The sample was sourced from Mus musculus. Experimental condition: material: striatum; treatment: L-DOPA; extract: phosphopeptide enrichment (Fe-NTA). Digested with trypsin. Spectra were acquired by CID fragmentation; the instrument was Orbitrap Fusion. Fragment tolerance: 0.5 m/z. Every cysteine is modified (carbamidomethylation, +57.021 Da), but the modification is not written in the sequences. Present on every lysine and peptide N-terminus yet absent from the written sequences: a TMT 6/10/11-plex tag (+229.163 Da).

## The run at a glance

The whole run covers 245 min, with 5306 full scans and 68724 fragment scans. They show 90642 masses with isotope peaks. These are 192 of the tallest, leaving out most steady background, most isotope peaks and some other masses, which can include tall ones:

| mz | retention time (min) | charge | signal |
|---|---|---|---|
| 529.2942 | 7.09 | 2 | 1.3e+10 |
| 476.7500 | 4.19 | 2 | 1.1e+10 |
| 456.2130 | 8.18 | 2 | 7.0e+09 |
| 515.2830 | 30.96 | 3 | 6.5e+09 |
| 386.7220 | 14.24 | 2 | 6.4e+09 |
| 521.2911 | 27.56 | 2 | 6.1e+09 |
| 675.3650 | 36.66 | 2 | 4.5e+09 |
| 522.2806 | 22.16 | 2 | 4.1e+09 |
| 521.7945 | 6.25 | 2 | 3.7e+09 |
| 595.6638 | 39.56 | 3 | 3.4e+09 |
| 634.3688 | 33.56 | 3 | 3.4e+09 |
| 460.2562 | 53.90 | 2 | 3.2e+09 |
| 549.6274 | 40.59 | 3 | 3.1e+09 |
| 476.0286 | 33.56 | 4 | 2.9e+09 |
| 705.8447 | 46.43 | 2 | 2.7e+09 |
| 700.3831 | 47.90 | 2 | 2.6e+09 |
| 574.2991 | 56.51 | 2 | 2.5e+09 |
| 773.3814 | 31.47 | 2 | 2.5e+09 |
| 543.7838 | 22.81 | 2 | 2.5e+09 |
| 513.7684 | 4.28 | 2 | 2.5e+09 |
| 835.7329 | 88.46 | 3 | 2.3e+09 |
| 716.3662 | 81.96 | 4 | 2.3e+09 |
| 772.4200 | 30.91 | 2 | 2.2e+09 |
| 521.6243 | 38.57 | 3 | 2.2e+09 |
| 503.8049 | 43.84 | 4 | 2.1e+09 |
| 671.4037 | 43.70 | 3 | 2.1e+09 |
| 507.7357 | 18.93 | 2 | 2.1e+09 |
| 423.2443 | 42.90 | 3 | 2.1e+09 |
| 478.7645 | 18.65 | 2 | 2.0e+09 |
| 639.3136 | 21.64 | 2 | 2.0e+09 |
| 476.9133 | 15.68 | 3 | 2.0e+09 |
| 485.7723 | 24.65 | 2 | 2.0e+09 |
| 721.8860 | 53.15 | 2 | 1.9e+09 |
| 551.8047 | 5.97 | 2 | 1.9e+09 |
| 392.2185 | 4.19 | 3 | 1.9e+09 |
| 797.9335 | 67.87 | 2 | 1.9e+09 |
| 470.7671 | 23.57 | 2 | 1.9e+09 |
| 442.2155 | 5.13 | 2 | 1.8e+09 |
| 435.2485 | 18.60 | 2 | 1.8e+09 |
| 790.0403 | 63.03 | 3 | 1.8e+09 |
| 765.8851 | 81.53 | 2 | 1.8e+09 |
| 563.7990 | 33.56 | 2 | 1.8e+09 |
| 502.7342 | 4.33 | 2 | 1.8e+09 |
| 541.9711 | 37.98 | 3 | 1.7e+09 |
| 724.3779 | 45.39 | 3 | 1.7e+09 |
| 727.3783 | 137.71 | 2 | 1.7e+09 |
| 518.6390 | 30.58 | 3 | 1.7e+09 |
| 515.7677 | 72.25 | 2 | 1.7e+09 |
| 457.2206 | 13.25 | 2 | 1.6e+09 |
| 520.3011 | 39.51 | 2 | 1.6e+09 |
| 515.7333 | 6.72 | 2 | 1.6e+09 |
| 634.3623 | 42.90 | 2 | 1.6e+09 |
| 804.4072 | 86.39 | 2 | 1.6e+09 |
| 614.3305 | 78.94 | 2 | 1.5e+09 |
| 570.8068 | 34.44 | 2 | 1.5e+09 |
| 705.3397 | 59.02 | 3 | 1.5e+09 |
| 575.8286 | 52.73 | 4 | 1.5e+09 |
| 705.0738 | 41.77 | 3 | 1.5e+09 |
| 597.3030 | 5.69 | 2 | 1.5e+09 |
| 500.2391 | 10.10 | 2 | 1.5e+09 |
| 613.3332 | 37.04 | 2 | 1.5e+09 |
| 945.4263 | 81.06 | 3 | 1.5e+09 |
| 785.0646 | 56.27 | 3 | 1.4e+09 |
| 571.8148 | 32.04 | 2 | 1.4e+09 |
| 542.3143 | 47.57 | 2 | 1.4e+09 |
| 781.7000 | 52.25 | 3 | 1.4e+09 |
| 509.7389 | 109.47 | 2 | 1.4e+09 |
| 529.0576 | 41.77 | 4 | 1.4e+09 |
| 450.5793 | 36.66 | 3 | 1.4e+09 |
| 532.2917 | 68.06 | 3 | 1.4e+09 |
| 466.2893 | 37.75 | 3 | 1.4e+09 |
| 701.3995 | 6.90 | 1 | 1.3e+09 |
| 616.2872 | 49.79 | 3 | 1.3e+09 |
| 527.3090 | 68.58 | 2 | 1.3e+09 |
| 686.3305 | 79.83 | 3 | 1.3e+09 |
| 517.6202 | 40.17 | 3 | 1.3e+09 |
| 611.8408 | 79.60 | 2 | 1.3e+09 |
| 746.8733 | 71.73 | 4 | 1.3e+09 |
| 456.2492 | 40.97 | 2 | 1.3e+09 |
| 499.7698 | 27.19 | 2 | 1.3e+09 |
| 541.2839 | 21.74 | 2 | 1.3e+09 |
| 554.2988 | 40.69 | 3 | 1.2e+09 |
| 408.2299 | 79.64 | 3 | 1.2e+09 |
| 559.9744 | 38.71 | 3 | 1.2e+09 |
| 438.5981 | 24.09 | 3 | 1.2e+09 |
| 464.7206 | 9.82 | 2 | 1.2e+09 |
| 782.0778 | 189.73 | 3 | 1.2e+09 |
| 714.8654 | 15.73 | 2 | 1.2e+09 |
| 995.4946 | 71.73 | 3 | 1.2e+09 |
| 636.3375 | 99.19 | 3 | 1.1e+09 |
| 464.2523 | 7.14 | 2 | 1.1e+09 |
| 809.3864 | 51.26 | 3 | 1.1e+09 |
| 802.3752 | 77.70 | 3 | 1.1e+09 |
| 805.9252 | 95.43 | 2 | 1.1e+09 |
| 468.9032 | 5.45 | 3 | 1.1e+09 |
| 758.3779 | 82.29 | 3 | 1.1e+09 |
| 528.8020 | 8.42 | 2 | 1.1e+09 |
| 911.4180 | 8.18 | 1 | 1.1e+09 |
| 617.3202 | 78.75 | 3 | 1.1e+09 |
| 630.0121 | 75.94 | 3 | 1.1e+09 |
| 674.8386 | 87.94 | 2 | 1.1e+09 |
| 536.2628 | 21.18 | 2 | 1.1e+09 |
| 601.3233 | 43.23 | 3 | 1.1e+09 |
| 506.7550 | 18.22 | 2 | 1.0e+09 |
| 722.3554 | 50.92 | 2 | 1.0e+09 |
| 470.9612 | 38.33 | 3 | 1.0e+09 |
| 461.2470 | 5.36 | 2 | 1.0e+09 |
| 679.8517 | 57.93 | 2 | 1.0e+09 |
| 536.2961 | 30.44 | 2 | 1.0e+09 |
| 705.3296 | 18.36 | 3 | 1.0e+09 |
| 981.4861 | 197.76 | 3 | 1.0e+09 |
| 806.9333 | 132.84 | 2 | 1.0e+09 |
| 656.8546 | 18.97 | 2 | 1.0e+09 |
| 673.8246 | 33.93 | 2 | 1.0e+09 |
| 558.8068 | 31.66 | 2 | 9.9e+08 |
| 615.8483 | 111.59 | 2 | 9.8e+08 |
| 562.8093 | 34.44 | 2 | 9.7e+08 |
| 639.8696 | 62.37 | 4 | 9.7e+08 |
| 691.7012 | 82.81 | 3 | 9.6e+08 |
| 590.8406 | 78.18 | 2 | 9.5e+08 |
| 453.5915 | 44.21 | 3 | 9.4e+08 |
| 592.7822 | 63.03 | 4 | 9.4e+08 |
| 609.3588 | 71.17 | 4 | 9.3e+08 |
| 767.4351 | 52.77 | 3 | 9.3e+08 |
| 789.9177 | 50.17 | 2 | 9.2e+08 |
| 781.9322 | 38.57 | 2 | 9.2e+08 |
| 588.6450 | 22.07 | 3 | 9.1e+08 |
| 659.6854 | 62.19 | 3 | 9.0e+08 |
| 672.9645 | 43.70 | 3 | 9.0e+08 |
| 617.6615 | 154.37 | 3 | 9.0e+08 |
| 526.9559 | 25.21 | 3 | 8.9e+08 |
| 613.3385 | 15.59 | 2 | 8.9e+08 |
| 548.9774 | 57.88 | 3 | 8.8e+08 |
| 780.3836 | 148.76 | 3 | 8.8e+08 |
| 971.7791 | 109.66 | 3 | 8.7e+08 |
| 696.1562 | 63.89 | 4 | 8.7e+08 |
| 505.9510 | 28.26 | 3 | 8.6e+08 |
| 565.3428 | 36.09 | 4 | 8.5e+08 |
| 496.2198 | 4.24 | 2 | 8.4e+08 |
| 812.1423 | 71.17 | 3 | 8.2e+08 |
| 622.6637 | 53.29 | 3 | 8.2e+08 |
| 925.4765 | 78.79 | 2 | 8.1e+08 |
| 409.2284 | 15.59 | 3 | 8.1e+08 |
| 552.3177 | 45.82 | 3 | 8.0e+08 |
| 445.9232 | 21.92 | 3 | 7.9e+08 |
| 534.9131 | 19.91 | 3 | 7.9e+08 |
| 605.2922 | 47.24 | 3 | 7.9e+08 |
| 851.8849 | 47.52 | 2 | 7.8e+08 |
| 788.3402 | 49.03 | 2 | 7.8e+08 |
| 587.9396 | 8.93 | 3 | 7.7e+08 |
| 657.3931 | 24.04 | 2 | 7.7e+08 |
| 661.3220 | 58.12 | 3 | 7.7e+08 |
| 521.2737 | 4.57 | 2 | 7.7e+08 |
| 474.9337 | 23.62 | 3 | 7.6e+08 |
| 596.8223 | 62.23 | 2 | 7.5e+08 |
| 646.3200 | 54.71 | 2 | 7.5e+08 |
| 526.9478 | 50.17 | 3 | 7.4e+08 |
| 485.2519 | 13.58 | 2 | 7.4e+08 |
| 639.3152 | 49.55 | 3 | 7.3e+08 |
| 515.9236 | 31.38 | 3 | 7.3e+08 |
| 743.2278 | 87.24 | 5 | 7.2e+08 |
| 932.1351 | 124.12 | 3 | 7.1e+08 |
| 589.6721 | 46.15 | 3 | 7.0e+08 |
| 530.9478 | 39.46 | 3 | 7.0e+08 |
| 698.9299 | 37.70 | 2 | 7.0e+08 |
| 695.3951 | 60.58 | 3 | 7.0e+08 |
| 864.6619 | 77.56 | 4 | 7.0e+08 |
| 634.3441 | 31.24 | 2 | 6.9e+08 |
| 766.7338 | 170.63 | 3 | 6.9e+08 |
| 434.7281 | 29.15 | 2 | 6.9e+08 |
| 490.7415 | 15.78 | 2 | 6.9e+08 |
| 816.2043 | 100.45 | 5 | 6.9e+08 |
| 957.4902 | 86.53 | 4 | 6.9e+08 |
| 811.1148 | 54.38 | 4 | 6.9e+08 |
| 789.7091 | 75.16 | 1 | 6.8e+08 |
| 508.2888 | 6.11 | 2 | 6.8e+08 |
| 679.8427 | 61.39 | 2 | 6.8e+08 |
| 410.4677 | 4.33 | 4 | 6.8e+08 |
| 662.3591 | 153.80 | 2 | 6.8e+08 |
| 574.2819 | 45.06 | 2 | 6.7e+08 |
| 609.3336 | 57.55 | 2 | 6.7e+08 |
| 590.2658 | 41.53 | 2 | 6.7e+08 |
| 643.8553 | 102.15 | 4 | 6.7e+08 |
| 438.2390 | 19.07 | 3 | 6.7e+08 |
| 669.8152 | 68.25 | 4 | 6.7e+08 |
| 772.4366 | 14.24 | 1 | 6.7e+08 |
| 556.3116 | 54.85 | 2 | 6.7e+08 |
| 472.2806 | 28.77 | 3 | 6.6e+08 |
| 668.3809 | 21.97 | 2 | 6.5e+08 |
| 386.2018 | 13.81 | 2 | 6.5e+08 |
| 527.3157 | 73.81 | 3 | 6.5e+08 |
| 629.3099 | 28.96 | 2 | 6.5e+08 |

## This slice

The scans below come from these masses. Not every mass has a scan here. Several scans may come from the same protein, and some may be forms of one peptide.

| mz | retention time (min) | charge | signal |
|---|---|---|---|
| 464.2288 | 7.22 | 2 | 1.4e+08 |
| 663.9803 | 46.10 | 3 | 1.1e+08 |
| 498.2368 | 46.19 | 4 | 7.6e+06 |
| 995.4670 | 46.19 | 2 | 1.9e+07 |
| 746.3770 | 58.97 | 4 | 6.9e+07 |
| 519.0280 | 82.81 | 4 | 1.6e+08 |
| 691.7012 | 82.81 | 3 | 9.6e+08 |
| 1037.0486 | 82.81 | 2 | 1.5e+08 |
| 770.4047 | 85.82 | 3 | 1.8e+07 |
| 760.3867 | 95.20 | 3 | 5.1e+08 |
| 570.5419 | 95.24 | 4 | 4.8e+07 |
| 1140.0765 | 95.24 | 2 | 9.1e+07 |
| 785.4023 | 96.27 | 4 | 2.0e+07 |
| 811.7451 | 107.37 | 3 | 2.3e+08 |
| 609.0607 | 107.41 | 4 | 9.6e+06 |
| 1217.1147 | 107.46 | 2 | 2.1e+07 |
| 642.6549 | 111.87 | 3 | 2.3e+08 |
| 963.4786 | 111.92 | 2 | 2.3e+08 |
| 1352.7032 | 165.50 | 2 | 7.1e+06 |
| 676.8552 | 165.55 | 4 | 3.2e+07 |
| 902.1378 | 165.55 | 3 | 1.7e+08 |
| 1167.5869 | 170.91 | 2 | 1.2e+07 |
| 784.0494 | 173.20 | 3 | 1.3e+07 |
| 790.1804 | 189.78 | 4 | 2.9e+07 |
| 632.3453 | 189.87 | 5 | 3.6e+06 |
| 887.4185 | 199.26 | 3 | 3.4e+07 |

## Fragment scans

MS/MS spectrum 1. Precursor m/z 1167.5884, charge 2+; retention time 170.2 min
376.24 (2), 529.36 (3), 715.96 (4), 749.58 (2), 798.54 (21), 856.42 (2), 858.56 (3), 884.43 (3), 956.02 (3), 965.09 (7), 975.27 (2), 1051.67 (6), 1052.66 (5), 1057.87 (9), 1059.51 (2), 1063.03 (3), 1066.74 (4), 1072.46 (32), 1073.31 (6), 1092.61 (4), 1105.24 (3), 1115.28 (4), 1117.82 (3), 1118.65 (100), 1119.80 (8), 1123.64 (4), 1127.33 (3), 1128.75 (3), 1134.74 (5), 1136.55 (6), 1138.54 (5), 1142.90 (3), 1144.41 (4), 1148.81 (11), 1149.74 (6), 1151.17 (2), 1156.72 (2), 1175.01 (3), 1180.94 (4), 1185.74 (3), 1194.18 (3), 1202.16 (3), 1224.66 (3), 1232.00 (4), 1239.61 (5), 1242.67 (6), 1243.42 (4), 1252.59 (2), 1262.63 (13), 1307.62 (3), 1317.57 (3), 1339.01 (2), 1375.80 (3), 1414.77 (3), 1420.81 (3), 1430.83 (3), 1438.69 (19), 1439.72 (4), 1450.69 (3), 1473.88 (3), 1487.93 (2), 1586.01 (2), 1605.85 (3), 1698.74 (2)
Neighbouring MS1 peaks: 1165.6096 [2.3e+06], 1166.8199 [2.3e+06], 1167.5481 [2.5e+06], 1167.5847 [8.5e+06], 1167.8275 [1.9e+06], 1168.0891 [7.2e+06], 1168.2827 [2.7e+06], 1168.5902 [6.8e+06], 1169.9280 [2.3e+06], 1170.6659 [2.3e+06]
Fragment matches:
y1+ +K: 376.24
y4+ +EED: 749.58
y7+ +PPE: 1072.46
y8+ +L: 1185.74
y9+ +G: 1242.67
y11+ +PV: 1438.69
y12+ +S(ph): 1605.85
b2+ +WL: 529.36
b7+: 1092.61
b9+ +GL: 1262.63
y9-H2O+: 1224.66
y11-H2O+: 1420.81
b5-H3PO4+: 798.54
b8-H3PO4+: 1051.67
b12-H3PO4+: 1487.93
parent-H3PO4++: 1118.65
y7+ M+1: 1073.31
y11+ M+1: 1439.72
Matches:
1) WLAES(ph)PVGLPPEEEDK 99%
Source protein: Microtubule-associated protein 1A (Map1a, Q9QYR6)

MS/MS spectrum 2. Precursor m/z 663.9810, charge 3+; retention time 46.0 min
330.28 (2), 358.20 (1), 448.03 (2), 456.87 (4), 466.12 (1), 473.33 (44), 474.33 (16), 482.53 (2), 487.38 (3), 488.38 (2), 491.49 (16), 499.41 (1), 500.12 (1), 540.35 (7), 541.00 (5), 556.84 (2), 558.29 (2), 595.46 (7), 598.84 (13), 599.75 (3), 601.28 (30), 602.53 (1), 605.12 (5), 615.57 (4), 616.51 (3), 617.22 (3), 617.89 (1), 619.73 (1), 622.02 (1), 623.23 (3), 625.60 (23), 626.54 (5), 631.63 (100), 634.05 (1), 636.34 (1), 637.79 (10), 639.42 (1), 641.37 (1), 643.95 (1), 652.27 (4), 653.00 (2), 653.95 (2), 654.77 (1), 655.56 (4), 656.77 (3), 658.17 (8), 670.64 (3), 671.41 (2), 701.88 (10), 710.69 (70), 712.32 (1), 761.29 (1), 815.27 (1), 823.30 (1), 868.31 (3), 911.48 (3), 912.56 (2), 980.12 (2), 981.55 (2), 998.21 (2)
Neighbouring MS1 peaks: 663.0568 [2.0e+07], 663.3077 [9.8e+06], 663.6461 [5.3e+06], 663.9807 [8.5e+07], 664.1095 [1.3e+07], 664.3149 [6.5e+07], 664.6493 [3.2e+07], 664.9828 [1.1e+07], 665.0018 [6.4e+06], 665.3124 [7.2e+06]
Fragment matches:
y2+ +PK: 473.33
y5+ +PCT(ph): 911.48
b2+ +QE: 487.38
b3+ +A: 558.29
y8-H3PO4++: 617.22
b7-H3PO4+: 981.55
b7-H3PO4++: 491.49
b10-H3PO4++: 710.69
parent-H3PO4+++: 631.63
parent-H2O+++: 658.17
y2+ M+1: 474.33
Matches:
1) QEATPRS(ph)PCT(ph)PK 90%
2) QEAT(ph)PRSPCT(ph)PK 5%
Source protein: Microtubule-associated protein 1A (Map1a, Q9QYR6)

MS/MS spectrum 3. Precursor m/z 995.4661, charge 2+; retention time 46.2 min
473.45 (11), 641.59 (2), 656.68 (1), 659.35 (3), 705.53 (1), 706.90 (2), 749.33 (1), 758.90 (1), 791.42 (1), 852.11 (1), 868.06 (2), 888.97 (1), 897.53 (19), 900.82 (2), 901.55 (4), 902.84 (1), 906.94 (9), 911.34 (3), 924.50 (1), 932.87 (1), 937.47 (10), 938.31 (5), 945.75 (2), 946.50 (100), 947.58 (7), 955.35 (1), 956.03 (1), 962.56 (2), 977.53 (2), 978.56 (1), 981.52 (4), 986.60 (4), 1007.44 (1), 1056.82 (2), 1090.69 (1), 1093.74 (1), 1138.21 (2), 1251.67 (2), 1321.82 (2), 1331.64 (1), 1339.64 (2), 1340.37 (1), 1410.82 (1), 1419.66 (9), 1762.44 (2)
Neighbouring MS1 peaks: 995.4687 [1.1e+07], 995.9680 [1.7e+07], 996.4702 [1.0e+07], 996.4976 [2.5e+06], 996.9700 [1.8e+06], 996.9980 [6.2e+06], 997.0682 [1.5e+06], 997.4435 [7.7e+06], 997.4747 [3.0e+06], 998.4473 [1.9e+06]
Fragment matches:
y2+ +PK: 473.45
y5+ +PCT(ph): 911.34
b4+: 659.35
b7-H3PO4+: 981.52
b10-H3PO4+: 1419.66
parent-H3PO4++: 946.50
parent-H2O++: 986.60
Matches:
1) QEATPRS(ph)PCT(ph)PK 65%
2) QEAT(ph)PRSPCT(ph)PK 25%
Source protein: Microtubule-associated protein 1A (Map1a, Q9QYR6)

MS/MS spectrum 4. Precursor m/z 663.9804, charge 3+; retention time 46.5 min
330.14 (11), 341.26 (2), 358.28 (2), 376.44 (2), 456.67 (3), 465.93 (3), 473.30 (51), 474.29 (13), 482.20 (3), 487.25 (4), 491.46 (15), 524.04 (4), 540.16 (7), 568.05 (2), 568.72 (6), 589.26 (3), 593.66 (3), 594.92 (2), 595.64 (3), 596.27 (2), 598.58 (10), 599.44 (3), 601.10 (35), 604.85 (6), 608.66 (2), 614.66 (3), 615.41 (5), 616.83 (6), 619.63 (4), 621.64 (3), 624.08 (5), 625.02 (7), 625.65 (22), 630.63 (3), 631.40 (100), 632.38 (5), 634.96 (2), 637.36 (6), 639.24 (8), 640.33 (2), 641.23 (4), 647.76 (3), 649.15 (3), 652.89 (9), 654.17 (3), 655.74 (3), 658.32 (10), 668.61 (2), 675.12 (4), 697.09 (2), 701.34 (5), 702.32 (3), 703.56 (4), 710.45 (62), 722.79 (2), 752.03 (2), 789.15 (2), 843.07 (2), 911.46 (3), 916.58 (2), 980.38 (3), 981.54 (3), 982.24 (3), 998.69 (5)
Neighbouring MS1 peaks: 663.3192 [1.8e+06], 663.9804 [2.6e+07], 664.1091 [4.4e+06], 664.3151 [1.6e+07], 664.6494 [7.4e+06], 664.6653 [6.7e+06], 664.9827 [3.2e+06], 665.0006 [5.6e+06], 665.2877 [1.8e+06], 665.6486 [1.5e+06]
Same precursor as scan 2. The peaks in common include scan 2's b2+, y2+ and y5+.
Fragment matches:
y2+ +PK: 473.30
y5+ +PCT(ph): 911.46
b2+ +QE: 487.25
b7-H3PO4++: 491.46
b10-H3PO4++: 710.45
a1+ or b4++: 330.14
parent-H3PO4+++: 631.40
parent-H2O+++: 658.32
y2+ M+1: 474.29
Matches:
1) QEATPRS(ph)PCT(ph)PK 55%
2) QEAT(ph)PRSPCT(ph)PK 40%
Source protein: Microtubule-associated protein 1A (Map1a, Q9QYR6)

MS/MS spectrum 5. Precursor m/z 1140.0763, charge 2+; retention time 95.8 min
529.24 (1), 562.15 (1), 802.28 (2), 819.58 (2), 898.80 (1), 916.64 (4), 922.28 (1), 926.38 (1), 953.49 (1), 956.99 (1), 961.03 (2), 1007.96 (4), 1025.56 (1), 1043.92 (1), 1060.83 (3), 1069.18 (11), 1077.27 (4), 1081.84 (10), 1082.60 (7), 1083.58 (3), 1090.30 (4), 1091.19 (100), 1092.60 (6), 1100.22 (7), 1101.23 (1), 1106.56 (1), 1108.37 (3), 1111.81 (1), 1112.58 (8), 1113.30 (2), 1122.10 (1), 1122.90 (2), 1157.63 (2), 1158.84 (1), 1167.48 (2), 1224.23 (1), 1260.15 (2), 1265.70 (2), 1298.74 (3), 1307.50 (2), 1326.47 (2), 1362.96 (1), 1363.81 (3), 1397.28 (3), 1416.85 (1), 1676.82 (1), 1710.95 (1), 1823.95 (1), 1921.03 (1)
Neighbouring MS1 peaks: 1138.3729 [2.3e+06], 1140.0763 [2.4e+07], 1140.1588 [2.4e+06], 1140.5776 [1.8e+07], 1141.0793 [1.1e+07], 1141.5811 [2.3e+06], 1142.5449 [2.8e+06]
Fragment matches:
y6+: 916.64
y8+ +PV: 1112.58
y10+ +GE: 1298.74
b10+: 1363.81
b3-H3PO4+: 529.24
b10-H3PO4+: 1265.70
parent-H3PO4++: 1091.19
Matches:
1) ETS(ph)PTRGEPVPAWEGK 70%
2) ET(ph)SPTRGEPVPAWEGK 10%
3) ETSPT(ph)RGEPVPAWEGK 10%
Source protein: Microtubule-associated protein 1A (Map1a, Q9QYR6)

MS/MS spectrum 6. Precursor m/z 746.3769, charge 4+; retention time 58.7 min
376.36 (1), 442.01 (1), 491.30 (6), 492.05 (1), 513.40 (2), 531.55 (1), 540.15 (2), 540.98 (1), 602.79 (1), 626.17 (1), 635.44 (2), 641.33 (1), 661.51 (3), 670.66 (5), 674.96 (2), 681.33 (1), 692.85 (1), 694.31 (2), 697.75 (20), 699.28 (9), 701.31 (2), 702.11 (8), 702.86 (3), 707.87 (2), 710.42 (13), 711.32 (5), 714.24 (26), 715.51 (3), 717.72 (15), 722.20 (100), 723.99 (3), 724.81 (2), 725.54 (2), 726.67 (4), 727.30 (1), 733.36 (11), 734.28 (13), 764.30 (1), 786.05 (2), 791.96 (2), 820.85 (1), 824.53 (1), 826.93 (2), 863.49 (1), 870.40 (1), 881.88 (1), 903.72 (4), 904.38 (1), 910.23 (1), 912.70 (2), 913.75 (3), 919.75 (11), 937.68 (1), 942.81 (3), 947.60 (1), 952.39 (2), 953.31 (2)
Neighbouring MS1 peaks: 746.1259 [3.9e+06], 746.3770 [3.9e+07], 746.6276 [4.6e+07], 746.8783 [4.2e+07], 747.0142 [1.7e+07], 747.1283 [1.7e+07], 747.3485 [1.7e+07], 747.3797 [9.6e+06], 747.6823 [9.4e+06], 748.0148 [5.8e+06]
Fragment matches:
y2+ +HK: 513.40
y8++: 733.36
y11+++ +PCT(ph): 635.44
b6+: 912.70
b7-H3PO4++: 491.30
b10-H3PO4++: 710.42
parent-H3PO4++++: 722.20
Matches:
1) QEATPRS(ph)PCT(ph)PKEQQLHK 60%
2) QEAT(ph)PRSPCT(ph)PKEQQLHK 30%
3) QEAT(ph)PRS(ph)PCTPKEQQLHK 5%
Source protein: Microtubule-associated protein 1A (Map1a, Q9QYR6)

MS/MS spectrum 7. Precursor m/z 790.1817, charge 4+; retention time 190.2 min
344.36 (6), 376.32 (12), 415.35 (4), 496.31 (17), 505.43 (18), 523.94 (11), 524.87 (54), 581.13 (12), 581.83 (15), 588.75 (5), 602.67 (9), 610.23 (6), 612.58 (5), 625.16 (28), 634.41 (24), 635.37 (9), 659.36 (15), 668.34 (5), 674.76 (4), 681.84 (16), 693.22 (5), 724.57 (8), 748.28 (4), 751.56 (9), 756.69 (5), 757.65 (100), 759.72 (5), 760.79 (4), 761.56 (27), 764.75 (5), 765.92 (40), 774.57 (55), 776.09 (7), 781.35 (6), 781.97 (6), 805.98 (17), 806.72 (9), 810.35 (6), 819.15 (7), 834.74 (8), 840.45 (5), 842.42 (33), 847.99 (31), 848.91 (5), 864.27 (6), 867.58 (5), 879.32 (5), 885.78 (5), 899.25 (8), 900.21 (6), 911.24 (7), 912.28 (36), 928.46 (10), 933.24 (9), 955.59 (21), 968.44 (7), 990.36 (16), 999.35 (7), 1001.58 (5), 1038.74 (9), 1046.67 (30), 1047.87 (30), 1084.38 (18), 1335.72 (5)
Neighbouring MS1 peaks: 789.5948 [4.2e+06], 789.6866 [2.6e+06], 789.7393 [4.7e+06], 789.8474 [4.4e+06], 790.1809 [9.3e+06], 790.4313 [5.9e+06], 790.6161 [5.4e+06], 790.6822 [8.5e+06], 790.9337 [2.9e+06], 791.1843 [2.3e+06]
Fragment matches:
y1+ +K: 376.32
y2+ +E: 505.43
y3+ +E: 634.41
y4++ +K: 496.31
y5++ +G: 524.87
y7++ +SL: 625.16
y8++ +L: 681.84
y10++ +GE: 774.57
y11++ +F: 847.99
y12++ +Q: 912.28
b10+: 1335.72
b12++ +QF: 805.98
b13++ +G: 834.74
b14++ +E: 899.25
b15++ +L: 955.59
b18++ +SLG: 1084.38
y15-H2O++: 1038.74
a3+: 610.23
b17-H2O++ or b7-H2O+: 1046.67
parent-H3PO4++++: 765.92
y3+ M+1: 635.37
Matches:
1) QLS(ph)PESLGTLQFGELSLGKEEK 90%
2) QLSPES(ph)LGTLQFGELSLGKEEK 5%
Source protein: Microtubule-associated protein 1A (Map1a, Q9QYR6)

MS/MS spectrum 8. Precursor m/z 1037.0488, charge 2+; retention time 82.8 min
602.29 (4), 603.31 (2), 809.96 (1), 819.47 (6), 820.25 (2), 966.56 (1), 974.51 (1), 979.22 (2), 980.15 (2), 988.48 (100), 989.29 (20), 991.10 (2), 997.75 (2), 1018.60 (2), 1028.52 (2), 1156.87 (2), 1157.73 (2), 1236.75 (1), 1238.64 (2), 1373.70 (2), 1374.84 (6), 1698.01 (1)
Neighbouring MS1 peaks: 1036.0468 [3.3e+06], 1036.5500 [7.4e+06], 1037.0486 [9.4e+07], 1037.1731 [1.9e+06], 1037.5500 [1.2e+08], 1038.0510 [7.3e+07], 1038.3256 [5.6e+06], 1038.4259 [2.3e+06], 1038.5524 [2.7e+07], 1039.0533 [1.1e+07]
Fragment matches:
y3+ +PEK: 602.29
b5+: 819.47
y6-H3PO4+: 1156.87
y6-H2O+: 1236.75
b8-H3PO4+: 1373.70
parent-H3PO4++: 988.48
y3+ M+1: 603.31
Matches:
1) EMTLDQKS(ph)PEK 90%
Source protein: Microtubule-associated protein 1A (Map1a, Q9QYR6)

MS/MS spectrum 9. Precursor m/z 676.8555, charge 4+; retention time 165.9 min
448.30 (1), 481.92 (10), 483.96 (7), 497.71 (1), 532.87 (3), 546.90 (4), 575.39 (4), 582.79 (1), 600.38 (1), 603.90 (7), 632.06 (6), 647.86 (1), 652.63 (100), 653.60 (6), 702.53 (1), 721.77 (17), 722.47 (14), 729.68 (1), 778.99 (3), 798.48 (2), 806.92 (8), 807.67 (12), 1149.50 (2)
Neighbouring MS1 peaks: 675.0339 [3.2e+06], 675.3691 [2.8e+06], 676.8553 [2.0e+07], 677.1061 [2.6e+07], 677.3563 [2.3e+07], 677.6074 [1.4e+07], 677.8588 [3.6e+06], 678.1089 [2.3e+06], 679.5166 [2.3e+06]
Fragment matches:
y10++: 721.77
y10+++: 481.92
y12++ +GL: 806.92
y14+++ +PV: 603.90
b3+ +WLA: 600.38
b7++: 546.90
b8+ +G: 1149.50
b8++: 575.39
b5-H3PO4+: 798.48
parent-H3PO4++++: 652.63
Matches:
1) WLAES(ph)PVGLPPEEEDKLTR 90%
Source protein: Microtubule-associated protein 1A (Map1a, Q9QYR6)

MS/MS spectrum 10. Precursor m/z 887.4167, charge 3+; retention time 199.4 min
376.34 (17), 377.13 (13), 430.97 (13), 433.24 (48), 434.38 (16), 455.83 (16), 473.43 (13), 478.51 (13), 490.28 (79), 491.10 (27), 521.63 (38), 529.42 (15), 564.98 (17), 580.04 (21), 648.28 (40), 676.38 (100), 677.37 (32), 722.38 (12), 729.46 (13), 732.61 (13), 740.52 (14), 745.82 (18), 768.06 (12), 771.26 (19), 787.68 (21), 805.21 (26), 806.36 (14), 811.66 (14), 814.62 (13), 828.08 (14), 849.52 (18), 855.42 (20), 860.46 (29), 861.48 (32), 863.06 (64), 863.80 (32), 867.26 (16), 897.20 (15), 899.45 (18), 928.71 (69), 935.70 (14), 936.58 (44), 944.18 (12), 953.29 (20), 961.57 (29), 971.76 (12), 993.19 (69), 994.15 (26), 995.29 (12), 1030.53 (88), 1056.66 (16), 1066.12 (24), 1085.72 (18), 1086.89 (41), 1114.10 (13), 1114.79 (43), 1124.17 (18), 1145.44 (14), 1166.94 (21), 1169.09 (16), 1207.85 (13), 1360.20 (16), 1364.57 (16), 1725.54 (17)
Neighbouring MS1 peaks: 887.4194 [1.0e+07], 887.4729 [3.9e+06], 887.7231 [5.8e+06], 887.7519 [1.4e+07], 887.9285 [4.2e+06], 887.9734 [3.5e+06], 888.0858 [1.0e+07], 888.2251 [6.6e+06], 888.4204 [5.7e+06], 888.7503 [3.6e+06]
Fragment matches:
y1+ +K: 376.34
y2+ +G: 433.24
y3+ +G: 490.28
y4+ +W: 676.38
y6+ +ME: 936.58
y10+: 1364.57
b12++: 771.26
b14++ +LA: 863.06
b15++ +M: 928.71
b16++ +E: 993.19
b18++ +WG: 1114.79
b7-H3PO4+: 899.45
b16-H3PO4++: 944.18
y2+ M+1: 434.38
y3+ M+1: 491.10
y4+ M+1: 677.37
Matches:
1) S(ph)PESLSSPAMEDLAMEWGGK 35%
2) SPES(ph)LSSPAMEDLAMEWGGK 25%
3) SPESLSS(ph)PAMEDLAMEWGGK 20%
4) SPESLS(ph)SPAMEDLAMEWGGK 10%
Source protein: Microtubule-associated protein 1A (Map1a, Q9QYR6)

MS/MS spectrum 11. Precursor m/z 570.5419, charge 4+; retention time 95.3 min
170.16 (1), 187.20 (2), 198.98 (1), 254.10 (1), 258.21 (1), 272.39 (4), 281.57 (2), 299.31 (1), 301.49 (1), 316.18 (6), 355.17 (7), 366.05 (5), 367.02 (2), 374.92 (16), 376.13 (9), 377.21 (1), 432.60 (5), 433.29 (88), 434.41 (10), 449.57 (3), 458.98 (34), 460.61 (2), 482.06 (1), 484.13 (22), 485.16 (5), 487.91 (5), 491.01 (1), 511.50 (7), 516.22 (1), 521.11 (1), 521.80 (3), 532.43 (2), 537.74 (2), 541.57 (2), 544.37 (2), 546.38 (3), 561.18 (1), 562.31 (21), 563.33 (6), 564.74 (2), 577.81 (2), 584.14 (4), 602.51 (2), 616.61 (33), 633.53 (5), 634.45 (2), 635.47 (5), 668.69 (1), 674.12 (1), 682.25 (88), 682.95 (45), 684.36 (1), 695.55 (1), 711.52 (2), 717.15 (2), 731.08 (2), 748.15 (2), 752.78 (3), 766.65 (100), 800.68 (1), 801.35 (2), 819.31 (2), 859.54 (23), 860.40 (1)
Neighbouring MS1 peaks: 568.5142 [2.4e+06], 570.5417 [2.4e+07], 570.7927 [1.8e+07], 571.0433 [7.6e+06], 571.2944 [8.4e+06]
Fragment matches:
y2+ +GK: 433.29
y3+ +E: 562.31
y4++ +W: 374.92
y6++ +PA: 458.98
b11++: 731.08
b12++ +A: 766.65
b13++ +W: 859.54
y5-H2O+: 801.35
b10-H3PO4++: 633.53
b10++ or b11-H3PO4++: 682.25
y2+ M+1: 434.41
y3+ M+1: 563.33
Matches:
1) ETS(ph)PTRGEPVPAWEGK 85%
2) ETSPT(ph)RGEPVPAWEGK 5%
3) ET(ph)SPTRGEPVPAWEGK 5%
Source protein: Microtubule-associated protein 1A (Map1a, Q9QYR6)

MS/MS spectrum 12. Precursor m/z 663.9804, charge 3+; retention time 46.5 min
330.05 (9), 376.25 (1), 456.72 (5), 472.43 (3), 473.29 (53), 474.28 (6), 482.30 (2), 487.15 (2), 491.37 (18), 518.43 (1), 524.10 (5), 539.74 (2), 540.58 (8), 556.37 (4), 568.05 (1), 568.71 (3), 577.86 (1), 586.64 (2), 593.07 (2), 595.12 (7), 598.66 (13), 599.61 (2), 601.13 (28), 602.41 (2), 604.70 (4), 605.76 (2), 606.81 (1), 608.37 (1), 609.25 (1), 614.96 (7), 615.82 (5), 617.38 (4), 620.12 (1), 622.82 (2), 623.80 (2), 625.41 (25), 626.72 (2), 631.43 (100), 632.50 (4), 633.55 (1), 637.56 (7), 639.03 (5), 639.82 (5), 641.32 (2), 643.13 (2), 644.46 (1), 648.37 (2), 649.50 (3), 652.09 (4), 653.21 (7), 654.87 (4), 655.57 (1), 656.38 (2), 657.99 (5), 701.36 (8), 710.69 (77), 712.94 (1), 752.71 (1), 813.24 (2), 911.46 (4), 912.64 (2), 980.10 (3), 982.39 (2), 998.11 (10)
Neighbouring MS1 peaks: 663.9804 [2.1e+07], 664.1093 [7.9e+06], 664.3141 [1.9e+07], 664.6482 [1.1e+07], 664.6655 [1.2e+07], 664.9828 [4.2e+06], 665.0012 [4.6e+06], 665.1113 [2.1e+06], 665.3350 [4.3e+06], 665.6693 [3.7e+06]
Fragment matches:
y2+ +PK: 473.29
y5+ +PCT(ph): 911.46
y3-H3PO4+: 556.37
y8-H3PO4++: 617.38
b4-H2O+: 641.32
b7-H3PO4++: 491.37
b10-H3PO4++: 710.69
a1+ or b4++: 330.05
parent-H3PO4+++: 631.43
y2+ M+1: 474.28
Matches:
1) QEATPRS(ph)PCT(ph)PK 90%
2) QEAT(ph)PRSPCT(ph)PK 5%
Source protein: Microtubule-associated protein 1A (Map1a, Q9QYR6)

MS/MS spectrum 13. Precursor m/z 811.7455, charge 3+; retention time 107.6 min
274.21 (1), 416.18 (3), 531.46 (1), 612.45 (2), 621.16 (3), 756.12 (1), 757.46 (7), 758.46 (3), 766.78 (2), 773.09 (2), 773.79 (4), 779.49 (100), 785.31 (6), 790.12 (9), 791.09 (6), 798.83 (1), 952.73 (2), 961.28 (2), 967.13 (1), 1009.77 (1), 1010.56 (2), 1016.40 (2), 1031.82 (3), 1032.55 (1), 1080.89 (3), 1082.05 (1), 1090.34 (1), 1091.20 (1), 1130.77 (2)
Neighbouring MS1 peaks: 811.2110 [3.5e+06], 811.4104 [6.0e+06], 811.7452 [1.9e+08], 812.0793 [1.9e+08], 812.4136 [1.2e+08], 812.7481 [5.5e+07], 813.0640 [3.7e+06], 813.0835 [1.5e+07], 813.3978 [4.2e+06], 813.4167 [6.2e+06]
Fragment matches:
y6+: 757.46
y14++: 961.28
b2+ +GE: 416.18
y9-H3PO4++: 621.16
b11-H3PO4++: 790.12
b15-H3PO4++: 1031.82
parent-H3PO4+++: 779.49
y6+ M+1: 758.46
Matches:
1) GEPVPAWEGKS(ph)PEQEVR 99%
Source protein: Microtubule-associated protein 1A (Map1a, Q9QYR6)

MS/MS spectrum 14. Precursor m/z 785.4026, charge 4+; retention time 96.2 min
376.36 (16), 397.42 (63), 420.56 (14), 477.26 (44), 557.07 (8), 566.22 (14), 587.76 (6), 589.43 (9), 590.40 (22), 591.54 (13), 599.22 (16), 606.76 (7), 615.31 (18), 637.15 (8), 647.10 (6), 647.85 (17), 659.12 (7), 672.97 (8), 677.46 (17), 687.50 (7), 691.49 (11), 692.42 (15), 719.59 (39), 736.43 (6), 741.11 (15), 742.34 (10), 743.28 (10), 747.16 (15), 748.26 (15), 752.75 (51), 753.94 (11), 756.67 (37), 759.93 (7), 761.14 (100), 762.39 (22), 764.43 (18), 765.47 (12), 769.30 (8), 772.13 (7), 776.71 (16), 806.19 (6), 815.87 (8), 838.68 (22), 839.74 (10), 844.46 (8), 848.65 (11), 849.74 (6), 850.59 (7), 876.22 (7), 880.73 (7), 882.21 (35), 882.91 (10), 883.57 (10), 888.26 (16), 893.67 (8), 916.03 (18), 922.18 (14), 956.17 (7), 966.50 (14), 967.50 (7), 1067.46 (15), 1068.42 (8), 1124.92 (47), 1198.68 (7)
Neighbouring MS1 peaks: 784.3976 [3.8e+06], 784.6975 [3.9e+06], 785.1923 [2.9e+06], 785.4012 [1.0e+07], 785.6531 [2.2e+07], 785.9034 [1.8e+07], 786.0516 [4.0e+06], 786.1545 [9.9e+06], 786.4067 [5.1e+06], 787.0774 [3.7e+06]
Fragment matches:
y1+ +K: 376.36
y2+ +T: 477.26
y3+ +L: 590.40
y4+ +S: 677.46
y5+ +S: 764.43
y7+ +SD: 966.50
y8+ +T: 1067.46
y9+ +M: 1198.68
y20++: 1124.92
b6++: 587.76
b10++: 772.13
b14+++: 647.85
b15+++ +M: 691.49
b3-H3PO4++: 397.42
b13-H3PO4++: 848.65
b14-H3PO4++: 922.18
parent-H3PO4++++: 761.14
y7+ M+1: 967.50
y8+ M+1: 1068.42
Matches:
1) KHS(ph)PGEITGPGGHFMTSDSSLTK 85%
2) KHSPGEIT(ph)GPGGHFMTSDSSLTK 15%
Source protein: Microtubule-associated protein 1A (Map1a, Q9QYR6)

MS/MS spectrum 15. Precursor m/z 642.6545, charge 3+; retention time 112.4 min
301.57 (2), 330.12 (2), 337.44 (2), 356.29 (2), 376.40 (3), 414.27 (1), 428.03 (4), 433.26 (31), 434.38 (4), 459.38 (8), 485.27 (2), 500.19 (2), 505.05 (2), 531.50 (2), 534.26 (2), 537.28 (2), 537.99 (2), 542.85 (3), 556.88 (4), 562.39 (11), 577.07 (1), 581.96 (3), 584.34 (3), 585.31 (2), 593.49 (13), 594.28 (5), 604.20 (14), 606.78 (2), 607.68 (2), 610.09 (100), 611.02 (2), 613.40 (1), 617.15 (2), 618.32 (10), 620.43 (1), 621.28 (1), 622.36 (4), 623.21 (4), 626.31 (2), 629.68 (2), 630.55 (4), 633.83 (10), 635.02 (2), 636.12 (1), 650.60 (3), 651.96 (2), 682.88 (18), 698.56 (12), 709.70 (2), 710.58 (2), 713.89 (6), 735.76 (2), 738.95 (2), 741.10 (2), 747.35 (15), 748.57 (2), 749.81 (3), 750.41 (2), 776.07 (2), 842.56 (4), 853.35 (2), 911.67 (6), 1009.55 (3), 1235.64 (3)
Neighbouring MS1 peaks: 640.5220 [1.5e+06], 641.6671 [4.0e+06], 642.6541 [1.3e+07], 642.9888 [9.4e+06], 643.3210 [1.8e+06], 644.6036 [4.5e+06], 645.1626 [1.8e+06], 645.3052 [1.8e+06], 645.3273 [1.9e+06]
Fragment matches:
y1+ +K: 376.40
y2+ +G: 433.26
y3+ +E: 562.39
y6++ +PEE: 459.38
y7++ +S(ph): 542.85
b4+: 584.34
b6+ +EE: 842.56
b7+ +S(ph): 1009.55
b9+ +PE: 1235.64
b9++: 618.32
b10++ +E: 682.88
b11++ +E: 747.35
b12++ +G: 776.07
b7-H3PO4+: 911.67
b8-H3PO4++: 505.05
b10-H3PO4++: 633.83
b11-H3PO4++: 698.56
parent-H3PO4+++: 610.09
y2+ M+1: 434.38
Matches:
1) ALGLEES(ph)PEEEGK 99%
Source protein: Microtubule-associated protein 1A (Map1a, Q9QYR6)

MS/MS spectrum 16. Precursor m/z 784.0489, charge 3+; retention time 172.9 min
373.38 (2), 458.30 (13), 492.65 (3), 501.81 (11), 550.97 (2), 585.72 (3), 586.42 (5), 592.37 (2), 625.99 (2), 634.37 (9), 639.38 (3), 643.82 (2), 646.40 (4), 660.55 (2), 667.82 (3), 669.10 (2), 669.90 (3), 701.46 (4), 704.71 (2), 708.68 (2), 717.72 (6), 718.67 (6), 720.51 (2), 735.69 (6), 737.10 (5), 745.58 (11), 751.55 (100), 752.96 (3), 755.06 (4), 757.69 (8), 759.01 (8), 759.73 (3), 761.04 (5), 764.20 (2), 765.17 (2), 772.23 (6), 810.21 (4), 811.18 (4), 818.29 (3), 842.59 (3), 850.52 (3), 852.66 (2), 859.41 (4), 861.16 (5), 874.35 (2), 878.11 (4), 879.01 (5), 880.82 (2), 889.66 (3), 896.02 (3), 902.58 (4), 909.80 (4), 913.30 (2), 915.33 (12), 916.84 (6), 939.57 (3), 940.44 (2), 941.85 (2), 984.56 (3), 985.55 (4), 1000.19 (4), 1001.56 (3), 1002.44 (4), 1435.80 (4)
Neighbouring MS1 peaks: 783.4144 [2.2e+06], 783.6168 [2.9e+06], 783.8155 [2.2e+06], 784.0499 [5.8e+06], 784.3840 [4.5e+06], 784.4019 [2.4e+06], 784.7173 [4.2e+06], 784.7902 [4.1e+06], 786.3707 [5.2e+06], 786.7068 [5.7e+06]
Fragment matches:
y5+: 592.37
y7+ +PE: 818.29
y8+ +P: 915.33
y8++: 458.30
y9+ +S: 1002.44
y9++: 501.81
y12++ +PPA: 634.37
b9++: 639.38
b11+ +AS: 1435.80
b7-H3PO4+: 985.55
b12-H2O++: 757.69
parent-H3PO4+++: 751.55
Matches:
1) SPFEIIS(ph)PPASPPEMTGQR 90%
Source protein: Microtubule-associated protein 1A (Map1a, Q9QYR6)

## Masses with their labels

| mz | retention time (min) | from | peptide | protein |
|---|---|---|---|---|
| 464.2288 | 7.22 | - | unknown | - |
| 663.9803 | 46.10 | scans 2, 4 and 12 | QEATPRS(ph)PCT(ph)PK (site uncertain) | Map1a |
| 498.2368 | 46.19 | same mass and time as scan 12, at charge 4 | QEATPRS(ph)PCT(ph)PK (site uncertain) | Map1a |
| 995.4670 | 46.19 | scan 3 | QEATPRS(ph)PCT(ph)PK (site uncertain) | Map1a |
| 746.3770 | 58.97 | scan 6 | QEATPRS(ph)PCT(ph)PKEQQLHK (site uncertain) | Map1a |
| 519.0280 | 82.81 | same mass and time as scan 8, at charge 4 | EMTLDQKS(ph)PEK | Map1a |
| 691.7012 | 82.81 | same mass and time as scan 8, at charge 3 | EMTLDQKS(ph)PEK | Map1a |
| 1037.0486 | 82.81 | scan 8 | EMTLDQKS(ph)PEK | Map1a |
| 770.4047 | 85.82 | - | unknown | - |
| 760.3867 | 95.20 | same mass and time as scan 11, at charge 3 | ETS(ph)PTRGEPVPAWEGK (site uncertain) | Map1a |
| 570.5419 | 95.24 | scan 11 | ETS(ph)PTRGEPVPAWEGK (site uncertain) | Map1a |
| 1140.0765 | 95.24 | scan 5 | ETS(ph)PTRGEPVPAWEGK (site uncertain) | Map1a |
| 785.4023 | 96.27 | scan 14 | KHS(ph)PGEITGPGGHFMTSDSSLTK (site uncertain) | Map1a |
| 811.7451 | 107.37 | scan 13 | GEPVPAWEGKS(ph)PEQEVR | Map1a |
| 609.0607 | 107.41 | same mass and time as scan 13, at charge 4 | GEPVPAWEGKS(ph)PEQEVR | Map1a |
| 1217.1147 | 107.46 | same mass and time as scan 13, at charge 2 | GEPVPAWEGKS(ph)PEQEVR | Map1a |
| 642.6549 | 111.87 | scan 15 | ALGLEES(ph)PEEEGK | Map1a |
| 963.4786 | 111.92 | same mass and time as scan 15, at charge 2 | ALGLEES(ph)PEEEGK | Map1a |
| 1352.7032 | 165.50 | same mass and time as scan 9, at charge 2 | WLAES(ph)PVGLPPEEEDKLTR | Map1a |
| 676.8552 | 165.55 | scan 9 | WLAES(ph)PVGLPPEEEDKLTR | Map1a |
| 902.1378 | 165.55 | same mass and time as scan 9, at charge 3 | WLAES(ph)PVGLPPEEEDKLTR | Map1a |
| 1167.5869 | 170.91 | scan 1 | WLAES(ph)PVGLPPEEEDK | Map1a |
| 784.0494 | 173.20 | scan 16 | SPFEIIS(ph)PPASPPEMTGQR | Map1a |
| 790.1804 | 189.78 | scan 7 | QLS(ph)PESLGTLQFGELSLGKEEK (site uncertain) | Map1a |
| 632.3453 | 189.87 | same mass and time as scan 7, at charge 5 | QLS(ph)PESLGTLQFGELSLGKEEK (site uncertain) | Map1a |
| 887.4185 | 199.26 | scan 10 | S(ph)PESLSSPAMEDLAMEWGGK (site uncertain) | Map1a |

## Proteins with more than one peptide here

- Scans 1, 2, 3, 4, 5, 6, 7, 8, 9, 10, 11, 12, 13, 14, 15 and 16: 12 peptides of Microtubule-associated protein 1A (Map1a, Q9QYR6). These scans cover residues 1153-1170, 1203-1224, 1287-1329, 1573-1583, 1600-1612, 1632-1654 and 1743-1780 of its 2776 residues.